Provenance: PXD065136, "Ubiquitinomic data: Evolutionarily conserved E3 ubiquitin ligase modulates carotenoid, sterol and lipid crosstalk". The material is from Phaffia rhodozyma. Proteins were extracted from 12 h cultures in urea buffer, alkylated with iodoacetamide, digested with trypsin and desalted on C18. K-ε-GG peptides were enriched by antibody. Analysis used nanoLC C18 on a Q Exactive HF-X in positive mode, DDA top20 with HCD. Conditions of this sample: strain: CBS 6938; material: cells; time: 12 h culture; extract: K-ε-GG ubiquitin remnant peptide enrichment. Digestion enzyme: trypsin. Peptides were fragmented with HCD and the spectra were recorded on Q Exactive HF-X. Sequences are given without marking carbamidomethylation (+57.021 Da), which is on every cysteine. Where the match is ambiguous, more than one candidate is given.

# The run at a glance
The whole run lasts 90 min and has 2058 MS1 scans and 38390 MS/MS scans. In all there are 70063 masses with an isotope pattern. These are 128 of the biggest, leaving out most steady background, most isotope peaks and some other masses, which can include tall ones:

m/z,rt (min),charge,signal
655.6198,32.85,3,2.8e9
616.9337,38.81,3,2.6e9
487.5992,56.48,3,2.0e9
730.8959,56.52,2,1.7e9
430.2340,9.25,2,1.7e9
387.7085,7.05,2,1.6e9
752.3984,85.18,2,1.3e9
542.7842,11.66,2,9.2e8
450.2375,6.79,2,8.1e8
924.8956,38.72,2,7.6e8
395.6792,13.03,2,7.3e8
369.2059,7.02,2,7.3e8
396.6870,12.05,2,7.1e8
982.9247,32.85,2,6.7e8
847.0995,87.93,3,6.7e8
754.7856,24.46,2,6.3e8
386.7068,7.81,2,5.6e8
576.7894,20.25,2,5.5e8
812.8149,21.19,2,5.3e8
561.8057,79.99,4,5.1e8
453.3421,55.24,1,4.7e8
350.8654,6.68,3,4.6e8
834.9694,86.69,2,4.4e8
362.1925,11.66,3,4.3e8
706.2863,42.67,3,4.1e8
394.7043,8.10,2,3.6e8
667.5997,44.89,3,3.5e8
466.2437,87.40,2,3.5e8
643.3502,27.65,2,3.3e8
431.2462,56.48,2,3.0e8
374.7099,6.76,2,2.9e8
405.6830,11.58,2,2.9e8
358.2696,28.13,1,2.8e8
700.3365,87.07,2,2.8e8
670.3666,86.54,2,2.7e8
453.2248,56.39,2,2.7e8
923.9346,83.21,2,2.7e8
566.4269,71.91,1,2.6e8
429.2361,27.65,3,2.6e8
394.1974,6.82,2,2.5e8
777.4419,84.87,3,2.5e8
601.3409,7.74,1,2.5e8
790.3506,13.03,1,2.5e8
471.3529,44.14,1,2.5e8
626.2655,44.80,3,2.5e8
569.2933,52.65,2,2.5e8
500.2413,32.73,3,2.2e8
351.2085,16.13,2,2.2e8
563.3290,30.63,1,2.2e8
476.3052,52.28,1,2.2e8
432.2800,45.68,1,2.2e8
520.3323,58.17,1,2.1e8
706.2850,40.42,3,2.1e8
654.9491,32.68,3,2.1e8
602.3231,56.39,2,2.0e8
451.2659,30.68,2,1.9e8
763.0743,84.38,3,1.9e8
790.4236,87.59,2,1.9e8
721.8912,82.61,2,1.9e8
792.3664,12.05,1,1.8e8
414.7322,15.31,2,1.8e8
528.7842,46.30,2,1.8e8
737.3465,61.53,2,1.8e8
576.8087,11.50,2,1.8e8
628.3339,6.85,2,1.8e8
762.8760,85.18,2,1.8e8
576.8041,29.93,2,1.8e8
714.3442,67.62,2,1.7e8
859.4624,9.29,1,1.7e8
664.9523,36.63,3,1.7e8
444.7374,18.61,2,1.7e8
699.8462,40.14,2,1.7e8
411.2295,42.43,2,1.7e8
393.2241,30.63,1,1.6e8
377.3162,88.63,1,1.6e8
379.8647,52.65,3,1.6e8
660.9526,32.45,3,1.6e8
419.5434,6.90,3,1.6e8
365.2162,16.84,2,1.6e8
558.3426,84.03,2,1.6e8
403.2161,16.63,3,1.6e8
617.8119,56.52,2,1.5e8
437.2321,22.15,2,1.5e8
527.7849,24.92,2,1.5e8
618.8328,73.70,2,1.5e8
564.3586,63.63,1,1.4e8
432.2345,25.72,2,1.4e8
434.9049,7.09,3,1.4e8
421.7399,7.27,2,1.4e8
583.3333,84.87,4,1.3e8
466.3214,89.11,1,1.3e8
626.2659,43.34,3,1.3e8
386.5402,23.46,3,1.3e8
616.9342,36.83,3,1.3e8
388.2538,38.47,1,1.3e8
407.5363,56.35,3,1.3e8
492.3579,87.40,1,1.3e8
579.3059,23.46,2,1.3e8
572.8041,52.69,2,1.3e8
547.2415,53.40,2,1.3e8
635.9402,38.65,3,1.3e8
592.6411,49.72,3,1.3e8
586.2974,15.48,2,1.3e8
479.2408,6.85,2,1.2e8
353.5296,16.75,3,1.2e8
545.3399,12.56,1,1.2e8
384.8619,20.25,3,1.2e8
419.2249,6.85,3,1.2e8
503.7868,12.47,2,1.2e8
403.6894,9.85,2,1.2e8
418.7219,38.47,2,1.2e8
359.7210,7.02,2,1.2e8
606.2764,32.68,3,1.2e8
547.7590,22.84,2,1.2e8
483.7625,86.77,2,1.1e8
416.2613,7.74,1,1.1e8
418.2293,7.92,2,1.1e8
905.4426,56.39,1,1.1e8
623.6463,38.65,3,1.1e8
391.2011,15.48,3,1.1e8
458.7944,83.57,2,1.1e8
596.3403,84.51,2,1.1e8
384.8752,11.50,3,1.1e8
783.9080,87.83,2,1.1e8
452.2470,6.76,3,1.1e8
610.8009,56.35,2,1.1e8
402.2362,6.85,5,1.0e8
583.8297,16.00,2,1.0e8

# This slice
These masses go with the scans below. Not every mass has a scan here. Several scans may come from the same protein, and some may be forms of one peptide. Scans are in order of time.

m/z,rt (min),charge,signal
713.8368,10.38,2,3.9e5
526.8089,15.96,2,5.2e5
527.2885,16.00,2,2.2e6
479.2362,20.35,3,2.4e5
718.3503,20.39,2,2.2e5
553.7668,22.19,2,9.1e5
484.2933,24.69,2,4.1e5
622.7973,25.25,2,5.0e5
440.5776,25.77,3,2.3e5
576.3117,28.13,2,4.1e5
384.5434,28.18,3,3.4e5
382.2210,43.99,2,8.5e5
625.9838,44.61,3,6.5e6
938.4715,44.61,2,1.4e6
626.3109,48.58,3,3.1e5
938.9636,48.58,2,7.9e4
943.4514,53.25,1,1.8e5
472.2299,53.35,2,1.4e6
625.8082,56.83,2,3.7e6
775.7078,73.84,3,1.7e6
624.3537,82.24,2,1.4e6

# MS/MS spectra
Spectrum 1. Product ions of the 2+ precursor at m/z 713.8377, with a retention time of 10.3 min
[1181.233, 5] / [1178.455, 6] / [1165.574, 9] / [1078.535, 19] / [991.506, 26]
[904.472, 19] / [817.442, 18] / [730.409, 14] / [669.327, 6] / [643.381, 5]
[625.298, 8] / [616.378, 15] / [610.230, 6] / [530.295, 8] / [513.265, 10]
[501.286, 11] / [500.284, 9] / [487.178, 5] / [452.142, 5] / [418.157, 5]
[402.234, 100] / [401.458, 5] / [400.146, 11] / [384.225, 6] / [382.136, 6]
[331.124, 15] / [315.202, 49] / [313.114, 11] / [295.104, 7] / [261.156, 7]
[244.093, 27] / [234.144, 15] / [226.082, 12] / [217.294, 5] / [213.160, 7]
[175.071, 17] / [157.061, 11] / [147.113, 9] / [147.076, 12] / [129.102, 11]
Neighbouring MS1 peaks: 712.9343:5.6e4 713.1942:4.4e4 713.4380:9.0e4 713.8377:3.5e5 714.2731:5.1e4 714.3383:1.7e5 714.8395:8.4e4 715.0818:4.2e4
Ranking:
- SSSSSSSSSIQPASK [0.99]
From: Elongator complex protein 5 (A0A0F7SKP5, Phaffia rhodozyma)
Ions assigned: [(147.11, "y1+"), (234.14, "y2+"), (402.23, "y4+"), (530.30, "y5+"), (643.38, "y6+"), (730.41, "y7+"), (817.44, "y8+"), (904.47, "y9+"), (991.51, "y10+"), (1078.54, "y11+"), (1165.57, "y12+"), (175.07, "b2+"), (610.23, "b7+"), (129.10, "y1-H2O+"), (384.23, "y4-H2O+"), (513.27, "y5-NH3+"), (157.06, "b2-H2O+"), (244.09, "b3-H2O+"), (331.12, "b4-H2O+"), (418.16, "b5-H2O+"), (147.08, "a2+")]

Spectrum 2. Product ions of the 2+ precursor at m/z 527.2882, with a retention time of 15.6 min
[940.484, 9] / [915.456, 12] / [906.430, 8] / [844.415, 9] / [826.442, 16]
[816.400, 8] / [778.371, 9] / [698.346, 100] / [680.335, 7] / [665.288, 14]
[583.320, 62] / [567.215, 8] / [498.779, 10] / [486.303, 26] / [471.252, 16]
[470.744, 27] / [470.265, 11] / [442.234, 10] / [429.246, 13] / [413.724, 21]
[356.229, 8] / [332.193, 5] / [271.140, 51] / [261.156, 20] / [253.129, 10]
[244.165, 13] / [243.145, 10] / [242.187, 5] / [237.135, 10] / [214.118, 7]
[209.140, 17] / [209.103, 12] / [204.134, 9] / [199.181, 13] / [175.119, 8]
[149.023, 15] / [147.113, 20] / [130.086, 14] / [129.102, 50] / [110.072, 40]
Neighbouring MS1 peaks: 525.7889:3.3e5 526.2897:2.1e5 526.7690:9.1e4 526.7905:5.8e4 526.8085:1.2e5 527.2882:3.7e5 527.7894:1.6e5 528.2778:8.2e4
Ranking:
- LK[+114.0429]DGPPAGGK [0.99]
From: Plasma membrane ATPase (A0A0F7SPR8, Phaffia rhodozyma)
Ions assigned: [(147.11, "y1+"), (204.13, "y2+"), (261.16, "y3+"), (332.19, "y4+"), (429.25, "y5+"), (583.32, "y7+"), (698.35, "y8+"), (940.48, "y9+"), (470.74, "y9++"), (356.23, "b2+"), (471.25, "b3+"), (129.10, "y1-H2O+"), (130.09, "y1-NH3+"), (243.15, "y3-H2O+"), (680.34, "y8-H2O+")]

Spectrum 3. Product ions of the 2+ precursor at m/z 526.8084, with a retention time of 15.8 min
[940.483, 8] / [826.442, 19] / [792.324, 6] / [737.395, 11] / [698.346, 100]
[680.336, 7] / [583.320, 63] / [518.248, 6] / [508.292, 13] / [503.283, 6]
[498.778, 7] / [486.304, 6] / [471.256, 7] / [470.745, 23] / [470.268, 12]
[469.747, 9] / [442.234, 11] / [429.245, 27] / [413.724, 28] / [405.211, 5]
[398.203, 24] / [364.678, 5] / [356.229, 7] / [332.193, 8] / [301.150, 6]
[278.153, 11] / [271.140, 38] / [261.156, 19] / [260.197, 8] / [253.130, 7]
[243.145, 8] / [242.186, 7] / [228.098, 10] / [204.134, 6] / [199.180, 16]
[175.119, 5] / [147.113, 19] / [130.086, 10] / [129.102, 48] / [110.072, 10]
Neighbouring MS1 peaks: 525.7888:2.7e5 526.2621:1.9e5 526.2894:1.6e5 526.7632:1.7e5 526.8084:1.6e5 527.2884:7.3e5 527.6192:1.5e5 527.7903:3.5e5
Against scan 2, this peptide measures about 0.96 Da lighter. The peaks in common include scan 2's y1+, y2+, y3+, y4+, y5+, y7+ and y8+. Shifted by that mass, divided by the ion's charge: scan 2's y9++ to 470.27 (y10++ here).
Ranking:
- ILKDGPPAGGK [0.99]
From: Plasma membrane ATPase (A0A0F7SPR8, Phaffia rhodozyma)
Ions assigned: [(147.11, "y1+"), (204.13, "y2+"), (261.16, "y3+"), (332.19, "y4+"), (429.25, "y5+"), (583.32, "y7+"), (698.35, "y8+"), (826.44, "y9+"), (413.72, "y9++"), (470.27, "y10++"), (129.10, "y1-H2O+"), (130.09, "y1-NH3+"), (243.15, "y3-H2O+"), (680.34, "y8-H2O+"), (405.21, "y9-NH3++"), (199.18, "a2+"), (242.19, "internal LK"), (301.15, "internal KDG"), (398.20, "internal KDGP")]

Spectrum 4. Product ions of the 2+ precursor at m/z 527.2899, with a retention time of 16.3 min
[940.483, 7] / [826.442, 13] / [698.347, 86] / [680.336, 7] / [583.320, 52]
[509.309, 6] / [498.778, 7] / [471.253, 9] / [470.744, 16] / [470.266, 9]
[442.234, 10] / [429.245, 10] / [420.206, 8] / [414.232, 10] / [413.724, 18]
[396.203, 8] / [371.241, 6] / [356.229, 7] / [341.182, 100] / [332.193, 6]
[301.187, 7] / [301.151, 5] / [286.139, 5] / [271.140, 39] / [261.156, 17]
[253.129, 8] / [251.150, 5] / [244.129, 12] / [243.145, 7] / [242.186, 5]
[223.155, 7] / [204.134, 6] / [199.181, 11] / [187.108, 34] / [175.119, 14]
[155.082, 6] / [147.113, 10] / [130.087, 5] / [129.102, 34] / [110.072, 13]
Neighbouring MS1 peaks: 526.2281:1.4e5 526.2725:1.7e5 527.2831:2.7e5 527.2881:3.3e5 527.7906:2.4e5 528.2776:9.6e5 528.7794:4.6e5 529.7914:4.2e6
Same precursor as scan 2. Shared peaks include scan 2's y2+, y3+, y4+, y5+, y7+, y8+, y9+ and y9++.
Ranking:
- LK[+114.0429]DGPPAGGK [0.99]
From: Plasma membrane ATPase (A0A0F7SPR8, Phaffia rhodozyma)
Ions assigned: [(147.11, "y1+"), (204.13, "y2+"), (261.16, "y3+"), (332.19, "y4+"), (429.25, "y5+"), (583.32, "y7+"), (698.35, "y8+"), (940.48, "y9+"), (470.74, "y9++"), (356.23, "b2+"), (471.25, "b3+"), (129.10, "y1-H2O+"), (130.09, "y1-NH3+"), (187.11, "y2-NH3+"), (243.15, "y3-H2O+"), (244.13, "y3-NH3+"), (680.34, "y8-H2O+"), (155.08, "internal GP")]

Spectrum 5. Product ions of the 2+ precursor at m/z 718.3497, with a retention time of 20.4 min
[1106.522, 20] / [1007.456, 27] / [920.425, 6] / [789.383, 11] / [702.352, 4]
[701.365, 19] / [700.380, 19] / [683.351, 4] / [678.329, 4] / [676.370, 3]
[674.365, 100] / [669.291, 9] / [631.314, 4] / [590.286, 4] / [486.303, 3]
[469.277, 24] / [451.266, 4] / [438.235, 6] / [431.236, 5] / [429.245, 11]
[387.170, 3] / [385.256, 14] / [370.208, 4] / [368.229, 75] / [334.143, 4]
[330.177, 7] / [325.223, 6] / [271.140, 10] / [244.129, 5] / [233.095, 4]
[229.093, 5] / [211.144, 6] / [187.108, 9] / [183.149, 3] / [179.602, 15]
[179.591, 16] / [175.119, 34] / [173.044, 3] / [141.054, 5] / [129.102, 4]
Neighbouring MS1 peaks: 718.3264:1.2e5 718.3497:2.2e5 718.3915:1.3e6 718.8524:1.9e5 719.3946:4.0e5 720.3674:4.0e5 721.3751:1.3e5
Ranking:
- NSKVSMSAAEQQR [0.99]
From: Plasma membrane ATPase (A0A0F7SPR8, Phaffia rhodozyma)
Ions assigned: [(175.12, "y1+"), (431.24, "y3+"), (631.31, "y5+"), (702.35, "y6+"), (789.38, "y7+"), (920.43, "y8+"), (1007.46, "y9+"), (1106.52, "y10+"), (330.18, "b3+"), (429.25, "b4+")]

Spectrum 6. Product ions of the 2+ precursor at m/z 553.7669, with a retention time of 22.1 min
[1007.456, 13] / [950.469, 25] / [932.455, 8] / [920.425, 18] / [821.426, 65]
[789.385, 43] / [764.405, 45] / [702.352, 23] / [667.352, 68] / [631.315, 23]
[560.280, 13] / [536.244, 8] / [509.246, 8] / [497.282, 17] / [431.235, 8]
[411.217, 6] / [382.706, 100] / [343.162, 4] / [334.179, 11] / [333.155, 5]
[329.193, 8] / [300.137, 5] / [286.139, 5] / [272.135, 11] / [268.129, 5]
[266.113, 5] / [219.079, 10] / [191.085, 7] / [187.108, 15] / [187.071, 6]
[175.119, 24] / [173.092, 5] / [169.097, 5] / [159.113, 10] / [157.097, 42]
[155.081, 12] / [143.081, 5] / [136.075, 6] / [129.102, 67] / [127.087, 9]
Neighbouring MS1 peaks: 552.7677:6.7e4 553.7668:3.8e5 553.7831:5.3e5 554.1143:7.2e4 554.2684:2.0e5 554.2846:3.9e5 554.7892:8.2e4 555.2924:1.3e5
Compared with scan 5, this peptide measures about 329.17 Da lighter. The peaks in common include scan 5's y1+, y3+, y5+, y6+, y7+, y8+ and y9+.
Ranking:
- VSMSAAEQQR [0.99]
From: Plasma membrane ATPase (A0A0F7SPR8, Phaffia rhodozyma)
Ions assigned: [(175.12, "y1+"), (431.24, "y3+"), (560.28, "y4+"), (631.32, "y5+"), (702.35, "y6+"), (789.39, "y7+"), (920.43, "y8+"), (1007.46, "y9+"), (187.11, "b2+"), (169.10, "b2-H2O+"), (300.14, "b3-H2O+"), (159.11, "a2+")]

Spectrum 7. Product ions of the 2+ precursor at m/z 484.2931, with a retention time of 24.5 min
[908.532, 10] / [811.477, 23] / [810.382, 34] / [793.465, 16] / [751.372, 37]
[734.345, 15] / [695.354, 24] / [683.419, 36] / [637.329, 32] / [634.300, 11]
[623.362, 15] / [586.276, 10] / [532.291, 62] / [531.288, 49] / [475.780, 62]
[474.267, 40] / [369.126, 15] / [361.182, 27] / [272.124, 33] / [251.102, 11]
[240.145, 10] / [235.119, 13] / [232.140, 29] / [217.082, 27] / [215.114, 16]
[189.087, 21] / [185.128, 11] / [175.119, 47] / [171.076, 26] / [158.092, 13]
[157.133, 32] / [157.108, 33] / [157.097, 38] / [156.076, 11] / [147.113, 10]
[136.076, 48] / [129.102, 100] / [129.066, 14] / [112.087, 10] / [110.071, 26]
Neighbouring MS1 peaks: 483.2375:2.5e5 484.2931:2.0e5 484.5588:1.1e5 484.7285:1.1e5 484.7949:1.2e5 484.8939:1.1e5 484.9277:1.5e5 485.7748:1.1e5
Ranking:
- RQPGIAIGR [0.99]
From: Phf5-like protein (A0A0F7SSC1, Phaffia rhodozyma)
Ions assigned: [(175.12, "y1+"), (232.14, "y2+"), (683.42, "y7+"), (811.48, "y8+"), (623.36, "b6+"), (793.47, "b8+"), (157.11, "y1-H2O+"), (158.09, "y1-NH3+"), (215.11, "y2-NH3+"), (475.78, "precursor-NH3++"), (112.09, "imm(R-NH3)")]
Apparently also in the isolation window: TDNYIEGR, charge 2, m/z 484.23; its peaks: b2+ 217.08, y3+ 361.18, y4+ 474.27, y5+ 637.33, y6+ 751.37

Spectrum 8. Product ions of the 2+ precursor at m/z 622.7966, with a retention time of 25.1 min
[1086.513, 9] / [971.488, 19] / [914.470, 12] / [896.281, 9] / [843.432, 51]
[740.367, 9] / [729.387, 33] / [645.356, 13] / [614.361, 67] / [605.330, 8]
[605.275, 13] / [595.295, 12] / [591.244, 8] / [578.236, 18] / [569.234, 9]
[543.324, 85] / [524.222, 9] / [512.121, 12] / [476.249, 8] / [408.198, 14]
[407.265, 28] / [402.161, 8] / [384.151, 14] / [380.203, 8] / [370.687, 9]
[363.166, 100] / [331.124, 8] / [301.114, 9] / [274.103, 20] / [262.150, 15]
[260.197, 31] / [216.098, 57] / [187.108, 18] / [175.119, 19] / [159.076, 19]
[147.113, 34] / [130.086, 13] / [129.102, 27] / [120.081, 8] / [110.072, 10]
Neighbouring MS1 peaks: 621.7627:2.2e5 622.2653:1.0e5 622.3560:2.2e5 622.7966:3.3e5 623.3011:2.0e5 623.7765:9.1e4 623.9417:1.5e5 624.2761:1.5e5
Ranking:
- TGDGANDAPALSR [0.99]
From: Plasma membrane ATPase (A0A0F7SPR8, Phaffia rhodozyma)
Ions assigned: [(175.12, "y1+"), (262.15, "y2+"), (543.32, "y5+"), (614.36, "y6+"), (729.39, "y7+"), (843.43, "y8+"), (914.47, "y9+"), (971.49, "y10+"), (1086.51, "y11+"), (159.08, "b2+"), (274.10, "b3+"), (331.12, "b4+"), (402.16, "b5+"), (384.15, "b5-H2O+"), (301.11, "internal AND")]

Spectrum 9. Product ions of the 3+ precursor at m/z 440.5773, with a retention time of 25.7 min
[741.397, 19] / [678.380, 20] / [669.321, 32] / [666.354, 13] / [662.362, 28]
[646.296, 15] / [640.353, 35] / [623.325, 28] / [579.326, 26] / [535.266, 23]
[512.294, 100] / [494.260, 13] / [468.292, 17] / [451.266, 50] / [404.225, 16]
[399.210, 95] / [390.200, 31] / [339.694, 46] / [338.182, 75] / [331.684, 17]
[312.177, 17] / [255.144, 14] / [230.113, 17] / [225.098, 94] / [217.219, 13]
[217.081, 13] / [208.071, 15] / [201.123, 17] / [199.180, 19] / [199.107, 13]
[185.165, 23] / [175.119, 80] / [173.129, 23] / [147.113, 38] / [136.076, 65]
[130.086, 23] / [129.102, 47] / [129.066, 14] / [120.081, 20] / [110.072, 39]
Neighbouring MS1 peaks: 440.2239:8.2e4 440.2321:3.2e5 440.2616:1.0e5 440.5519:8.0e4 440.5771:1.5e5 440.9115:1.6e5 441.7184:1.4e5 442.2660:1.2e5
Ranking:
- SHLLQTQLSHR [0.99]
From: Nuclear pore complex, p54 component (Sc Nup57) (A0A0F7ST68, Phaffia rhodozyma)
Ions assigned: [(175.12, "y1+"), (312.18, "y2+"), (399.21, "y3+"), (512.29, "y4+"), (640.35, "y5+"), (741.40, "y6+"), (225.10, "b2+"), (338.18, "b3+"), (451.27, "b4+"), (579.33, "b5+"), (623.33, "y5-NH3+"), (662.36, "b6-H2O+"), (331.68, "b6-H2O++"), (173.13, "internal LS-CO"), (201.12, "internal LS"), (230.11, "internal QT"), (110.07, "imm(H)")]

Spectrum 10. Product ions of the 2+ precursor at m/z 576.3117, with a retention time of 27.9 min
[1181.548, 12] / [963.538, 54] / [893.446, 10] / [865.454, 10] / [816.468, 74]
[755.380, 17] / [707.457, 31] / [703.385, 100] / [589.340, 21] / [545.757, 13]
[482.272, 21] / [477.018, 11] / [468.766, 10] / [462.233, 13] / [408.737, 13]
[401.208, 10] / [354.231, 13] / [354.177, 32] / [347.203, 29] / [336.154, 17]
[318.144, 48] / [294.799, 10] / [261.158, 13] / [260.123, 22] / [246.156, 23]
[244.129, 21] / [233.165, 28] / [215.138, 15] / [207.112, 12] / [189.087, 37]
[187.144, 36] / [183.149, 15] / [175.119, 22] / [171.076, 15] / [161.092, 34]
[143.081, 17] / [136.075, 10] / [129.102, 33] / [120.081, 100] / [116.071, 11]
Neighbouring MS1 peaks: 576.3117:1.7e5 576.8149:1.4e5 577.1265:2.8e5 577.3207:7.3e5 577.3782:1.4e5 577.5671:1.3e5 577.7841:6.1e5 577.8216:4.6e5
Ranking:
- TSFLNK[+114.0429]TAR [0.99]
From: Plasma membrane ATPase (A0A0F7SPR8, Phaffia rhodozyma)
Ions assigned: [(175.12, "y1+"), (246.16, "y2+"), (347.20, "y3+"), (589.34, "y4+"), (703.39, "y5+"), (816.47, "y6+"), (408.74, "y6++"), (963.54, "y7+"), (482.27, "y7++"), (189.09, "b2+"), (336.15, "b3+"), (171.08, "b2-H2O+"), (318.14, "b3-H2O+"), (161.09, "a2+"), (233.17, "internal FL-CO"), (261.16, "internal FL"), (462.23, "internal SFLN"), (120.08, "imm(F)")]

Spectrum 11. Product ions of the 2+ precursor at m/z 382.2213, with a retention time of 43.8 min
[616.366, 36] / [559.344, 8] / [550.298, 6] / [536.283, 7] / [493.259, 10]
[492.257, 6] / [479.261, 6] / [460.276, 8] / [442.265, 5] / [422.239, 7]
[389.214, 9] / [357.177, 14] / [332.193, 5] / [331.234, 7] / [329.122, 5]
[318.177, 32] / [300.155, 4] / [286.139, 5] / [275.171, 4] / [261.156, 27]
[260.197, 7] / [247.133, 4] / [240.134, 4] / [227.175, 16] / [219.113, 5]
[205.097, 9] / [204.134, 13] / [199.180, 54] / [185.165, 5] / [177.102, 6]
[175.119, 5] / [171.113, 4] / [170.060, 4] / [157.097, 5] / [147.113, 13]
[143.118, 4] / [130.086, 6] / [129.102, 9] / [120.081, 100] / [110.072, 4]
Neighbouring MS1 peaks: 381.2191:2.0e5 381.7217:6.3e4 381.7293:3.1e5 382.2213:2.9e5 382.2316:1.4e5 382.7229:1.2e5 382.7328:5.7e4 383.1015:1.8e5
Ranking:
- FGVEAIK [0.99]
From: Plasma membrane ATPase (A0A0F7SPR8, Phaffia rhodozyma)
Ions assigned: [(147.11, "y1+"), (260.20, "y2+"), (331.23, "y3+"), (460.28, "y4+"), (559.34, "y5+"), (616.37, "y6+"), (205.10, "b2+"), (129.10, "y1-H2O+"), (130.09, "y1-NH3+"), (442.27, "y4-H2O+"), (177.10, "a2+"), (157.10, "internal GV"), (286.14, "internal GVE"), (300.16, "internal VEA"), (357.18, "internal GVEA"), (120.08, "imm(F)")]

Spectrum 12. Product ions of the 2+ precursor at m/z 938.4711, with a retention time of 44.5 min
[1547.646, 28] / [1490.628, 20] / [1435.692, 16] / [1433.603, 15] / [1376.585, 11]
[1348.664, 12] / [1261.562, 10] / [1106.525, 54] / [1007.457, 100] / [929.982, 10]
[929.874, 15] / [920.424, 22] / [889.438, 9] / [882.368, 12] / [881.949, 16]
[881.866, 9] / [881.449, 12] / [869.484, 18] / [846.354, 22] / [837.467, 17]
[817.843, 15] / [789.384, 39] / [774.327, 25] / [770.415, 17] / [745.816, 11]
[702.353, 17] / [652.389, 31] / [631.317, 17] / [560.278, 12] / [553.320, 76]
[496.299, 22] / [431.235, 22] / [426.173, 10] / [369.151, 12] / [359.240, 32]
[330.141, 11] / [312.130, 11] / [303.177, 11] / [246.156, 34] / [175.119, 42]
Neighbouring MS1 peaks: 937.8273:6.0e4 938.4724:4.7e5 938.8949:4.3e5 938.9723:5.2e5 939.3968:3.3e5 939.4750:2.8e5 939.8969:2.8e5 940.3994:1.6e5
Relative to scan 5, this peptide measures about 440.24 Da heavier. Shared peaks include that scan's y1+, y3+, y5+, y6+, y7+, y8+, y9+ and y10+. Moved by the same mass: that scan's b3+ to 770.42 (b7+ here), b4+ to 869.48 (b8+ here).
Ranking:
- VGLGNSK[+114.0429]VSMSAAEQQR [0.99]
From: Plasma membrane ATPase (A0A0F7SPR8, Phaffia rhodozyma)
Ions assigned: [(175.12, "y1+"), (303.18, "y2+"), (431.24, "y3+"), (560.28, "y4+"), (631.32, "y5+"), (702.35, "y6+"), (789.38, "y7+"), (920.42, "y8+"), (1007.46, "y9+"), (1106.53, "y10+"), (1348.66, "y11+"), (1435.69, "y12+"), (770.42, "b7+"), (869.48, "b8+")]

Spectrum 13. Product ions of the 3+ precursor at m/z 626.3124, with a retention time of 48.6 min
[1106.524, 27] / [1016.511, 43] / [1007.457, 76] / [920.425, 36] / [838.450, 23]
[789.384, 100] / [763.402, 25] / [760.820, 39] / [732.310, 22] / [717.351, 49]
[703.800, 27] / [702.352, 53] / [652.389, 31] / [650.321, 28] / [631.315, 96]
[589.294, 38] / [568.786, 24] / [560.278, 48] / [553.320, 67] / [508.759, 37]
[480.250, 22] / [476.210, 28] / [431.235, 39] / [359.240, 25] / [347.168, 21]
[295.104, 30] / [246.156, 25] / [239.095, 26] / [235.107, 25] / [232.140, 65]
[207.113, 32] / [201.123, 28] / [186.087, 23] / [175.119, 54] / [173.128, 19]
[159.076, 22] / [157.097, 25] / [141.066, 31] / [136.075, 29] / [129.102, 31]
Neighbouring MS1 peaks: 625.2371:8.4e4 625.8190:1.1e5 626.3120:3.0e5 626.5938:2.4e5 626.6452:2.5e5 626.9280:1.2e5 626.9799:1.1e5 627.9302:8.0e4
Relative to scan 12, this peptide measures about 0.99 Da heavier. The peaks in common include scan 12's y3+, y4+, y5+, y6+, y7+, y8+, y9+ and y10+.
Ranking:
- VGLGN[+0.9840]SK[+114.0429]VSMSAAEQQR [0.85]
From: Plasma membrane ATPase (A0A0F7SPR8, Phaffia rhodozyma)
Ions assigned: [(175.12, "y1+"), (431.24, "y3+"), (560.28, "y4+"), (631.32, "y5+"), (702.35, "y6+"), (789.38, "y7+"), (920.43, "y8+"), (1007.46, "y9+"), (1106.52, "y10+"), (157.10, "b2+"), (650.32, "b13-H2O++"), (129.10, "a2+"), (141.07, "internal SA-H2O"), (159.08, "internal SA")]

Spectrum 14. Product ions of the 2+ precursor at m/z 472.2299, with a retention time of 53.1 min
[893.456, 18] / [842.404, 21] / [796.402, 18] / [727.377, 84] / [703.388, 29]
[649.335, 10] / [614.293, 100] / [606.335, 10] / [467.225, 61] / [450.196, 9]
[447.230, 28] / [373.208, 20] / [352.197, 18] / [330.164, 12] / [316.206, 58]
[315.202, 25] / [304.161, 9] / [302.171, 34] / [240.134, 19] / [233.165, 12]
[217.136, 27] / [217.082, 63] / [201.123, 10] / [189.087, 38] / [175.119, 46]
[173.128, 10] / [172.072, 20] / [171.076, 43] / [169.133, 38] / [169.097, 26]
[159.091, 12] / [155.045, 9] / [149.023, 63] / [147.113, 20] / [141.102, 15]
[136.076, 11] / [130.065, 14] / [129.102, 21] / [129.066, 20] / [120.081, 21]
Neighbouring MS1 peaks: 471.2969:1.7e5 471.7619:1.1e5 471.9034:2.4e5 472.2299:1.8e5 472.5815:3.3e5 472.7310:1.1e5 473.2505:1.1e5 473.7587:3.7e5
Ranking:
- TDLFYER [0.99]
From: Phf5-like protein (A0A0F7SSC1, Phaffia rhodozyma)
Ions assigned: [(175.12, "y1+"), (304.16, "y2+"), (467.23, "y3+"), (614.29, "y4+"), (727.38, "y5+"), (842.40, "y6+"), (217.08, "b2+"), (330.16, "b3+"), (450.20, "y3-NH3+"), (189.09, "a2+"), (302.17, "a3+"), (120.08, "imm(F)"), (136.08, "imm(Y)")]

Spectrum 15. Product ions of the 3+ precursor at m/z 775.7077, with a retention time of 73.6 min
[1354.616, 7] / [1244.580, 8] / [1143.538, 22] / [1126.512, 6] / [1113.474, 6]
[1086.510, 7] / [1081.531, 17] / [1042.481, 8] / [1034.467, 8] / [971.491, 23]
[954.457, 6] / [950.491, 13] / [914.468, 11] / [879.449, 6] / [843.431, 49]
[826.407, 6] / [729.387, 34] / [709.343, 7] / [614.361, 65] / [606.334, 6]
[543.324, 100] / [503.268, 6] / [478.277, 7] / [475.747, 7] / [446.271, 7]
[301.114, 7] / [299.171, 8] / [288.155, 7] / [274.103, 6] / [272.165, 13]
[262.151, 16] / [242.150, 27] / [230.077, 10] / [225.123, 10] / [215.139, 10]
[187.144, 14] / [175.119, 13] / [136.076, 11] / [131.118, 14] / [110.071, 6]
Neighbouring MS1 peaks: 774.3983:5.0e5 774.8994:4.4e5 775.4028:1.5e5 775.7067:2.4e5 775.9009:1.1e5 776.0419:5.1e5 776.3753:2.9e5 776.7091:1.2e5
Against scan 8, this peptide measures about 1080.52 Da heavier. Shared peaks include that scan's y2+, y5+, y6+, y7+, y8+, y9+, y10+ and y11+. Moved by the same mass: that scan's b3+ to 1354.62 (b13+ here).
Ranking:
- IQGLGHLCAMTGDGANDAPALSR [0.99]
From: Plasma membrane ATPase (A0A0F7SPR8, Phaffia rhodozyma)
Ions assigned: [(175.12, "y1+"), (262.15, "y2+"), (446.27, "y4+"), (543.32, "y5+"), (272.17, "y5++"), (614.36, "y6+"), (729.39, "y7+"), (843.43, "y8+"), (914.47, "y9+"), (971.49, "y10+"), (1086.51, "y11+"), (1143.54, "y12+"), (1244.58, "y13+"), (1042.48, "y21++"), (242.15, "b2+"), (299.17, "b3+"), (606.33, "b6+"), (879.45, "b8+"), (950.49, "b9+"), (475.75, "b9++"), (1081.53, "b10+"), (1354.62, "b13+"), (826.41, "y8-NH3+"), (954.46, "y10-NH3+"), (1126.51, "y12-NH3+"), (225.12, "b2-NH3+"), (230.08, "internal ND"), (274.10, "internal TGD"), (301.11, "internal AND"), (110.07, "imm(H)")]

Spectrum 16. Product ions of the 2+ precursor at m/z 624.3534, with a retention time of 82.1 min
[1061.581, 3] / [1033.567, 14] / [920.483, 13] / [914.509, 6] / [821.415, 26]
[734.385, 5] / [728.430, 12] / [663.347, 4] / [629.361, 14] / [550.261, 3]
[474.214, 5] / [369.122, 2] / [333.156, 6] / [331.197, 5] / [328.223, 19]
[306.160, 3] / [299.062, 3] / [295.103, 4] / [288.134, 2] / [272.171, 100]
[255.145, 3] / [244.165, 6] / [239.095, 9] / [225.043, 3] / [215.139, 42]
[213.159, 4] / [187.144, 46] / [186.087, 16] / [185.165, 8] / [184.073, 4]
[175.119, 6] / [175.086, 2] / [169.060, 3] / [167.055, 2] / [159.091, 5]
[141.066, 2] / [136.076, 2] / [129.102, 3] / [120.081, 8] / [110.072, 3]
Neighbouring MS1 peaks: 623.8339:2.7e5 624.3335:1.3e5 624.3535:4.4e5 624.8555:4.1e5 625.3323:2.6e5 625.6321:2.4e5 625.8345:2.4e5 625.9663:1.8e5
Ranking:
- TILVSALYDPR [0.99]
From: Elongator complex protein 5 (A0A0F7SKP5, Phaffia rhodozyma)
Ions assigned: [(175.12, "y1+"), (272.17, "y2+"), (550.26, "y4+"), (663.35, "y5+"), (734.39, "y6+"), (821.42, "y7+"), (920.48, "y8+"), (1033.57, "y9+"), (215.14, "b2+"), (328.22, "b3+"), (255.15, "y2-NH3+"), (187.14, "a2+"), (185.17, "internal LV-CO"), (213.16, "internal LV"), (136.08, "imm(Y)")]
Apparently also in the isolation window: ANFWVGLQSPK, charge 2, m/z 623.83; its peaks: b2+ 186.09, y2+ 244.17, y3+ 331.20, b3+ 333.16, y6+ 629.36, y7+ 728.43, y8+ 914.51, y9+ 1061.58

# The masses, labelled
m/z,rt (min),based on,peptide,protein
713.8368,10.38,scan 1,SSSSSSSSSIQPASK,Elongator complex protein 5 (A0A0F7SKP5)
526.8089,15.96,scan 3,ILKDGPPAGGK,Plasma membrane ATPase (A0A0F7SPR8)
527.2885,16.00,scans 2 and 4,LK[+114.0429]DGPPAGGK,Plasma membrane ATPase (A0A0F7SPR8)
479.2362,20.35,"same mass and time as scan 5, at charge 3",NSKVSMSAAEQQR,Plasma membrane ATPase (A0A0F7SPR8)
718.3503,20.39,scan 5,NSKVSMSAAEQQR,Plasma membrane ATPase (A0A0F7SPR8)
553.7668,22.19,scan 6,VSMSAAEQQR,Plasma membrane ATPase (A0A0F7SPR8)
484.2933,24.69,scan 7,RQPGIAIGR,Phf5-like protein (A0A0F7SSC1)
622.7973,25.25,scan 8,TGDGANDAPALSR,Plasma membrane ATPase (A0A0F7SPR8)
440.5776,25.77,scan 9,SHLLQTQLSHR,"Nuclear pore complex, p54 component (Sc Nup57) (A0A0F7ST68)"
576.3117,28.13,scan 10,TSFLNK[+114.0429]TAR,Plasma membrane ATPase (A0A0F7SPR8)
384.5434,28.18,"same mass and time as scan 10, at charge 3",TSFLNK[+114.0429]TAR,Plasma membrane ATPase (A0A0F7SPR8)
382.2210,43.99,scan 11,FGVEAIK,Plasma membrane ATPase (A0A0F7SPR8)
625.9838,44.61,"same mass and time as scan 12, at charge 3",VGLGNSK[+114.0429]VSMSAAEQQR,Plasma membrane ATPase (A0A0F7SPR8)
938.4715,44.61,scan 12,VGLGNSK[+114.0429]VSMSAAEQQR,Plasma membrane ATPase (A0A0F7SPR8)
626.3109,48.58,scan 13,VGLGN[+0.9840]SK[+114.0429]VSMSAAEQQR,Plasma membrane ATPase (A0A0F7SPR8)
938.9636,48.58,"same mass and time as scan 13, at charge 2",VGLGN[+0.9840]SK[+114.0429]VSMSAAEQQR,Plasma membrane ATPase (A0A0F7SPR8)
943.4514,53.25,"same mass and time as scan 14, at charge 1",TDLFYER,Phf5-like protein (A0A0F7SSC1)
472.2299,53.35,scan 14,TDLFYER,Phf5-like protein (A0A0F7SSC1)
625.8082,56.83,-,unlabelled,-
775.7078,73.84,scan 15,IQGLGHLCAMTGDGANDAPALSR,Plasma membrane ATPase (A0A0F7SPR8)
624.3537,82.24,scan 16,TILVSALYDPR,Elongator complex protein 5 (A0A0F7SKP5)

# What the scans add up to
- Scans 1 and 16: 2 peptides of Elongator complex protein 5 (A0A0F7SKP5, Phaffia rhodozyma). These scans cover residues 48-58 and 203-217 of its 404 residues.
- Scans 2, 3, 4, 5, 6, 8, 10, 11, 12, 13 and 15: 9 peptides of Plasma membrane ATPase (A0A0F7SPR8, Phaffia rhodozyma). These scans cover residues 587-597, 626-648, 791-797, 935-943 and 945-961 of its 981 residues.
- Scans 7 and 14: 2 peptides of Phf5-like protein (A0A0F7SSC1, Phaffia rhodozyma). These scans cover residues 13-21 and 96-102 of its 110 residues.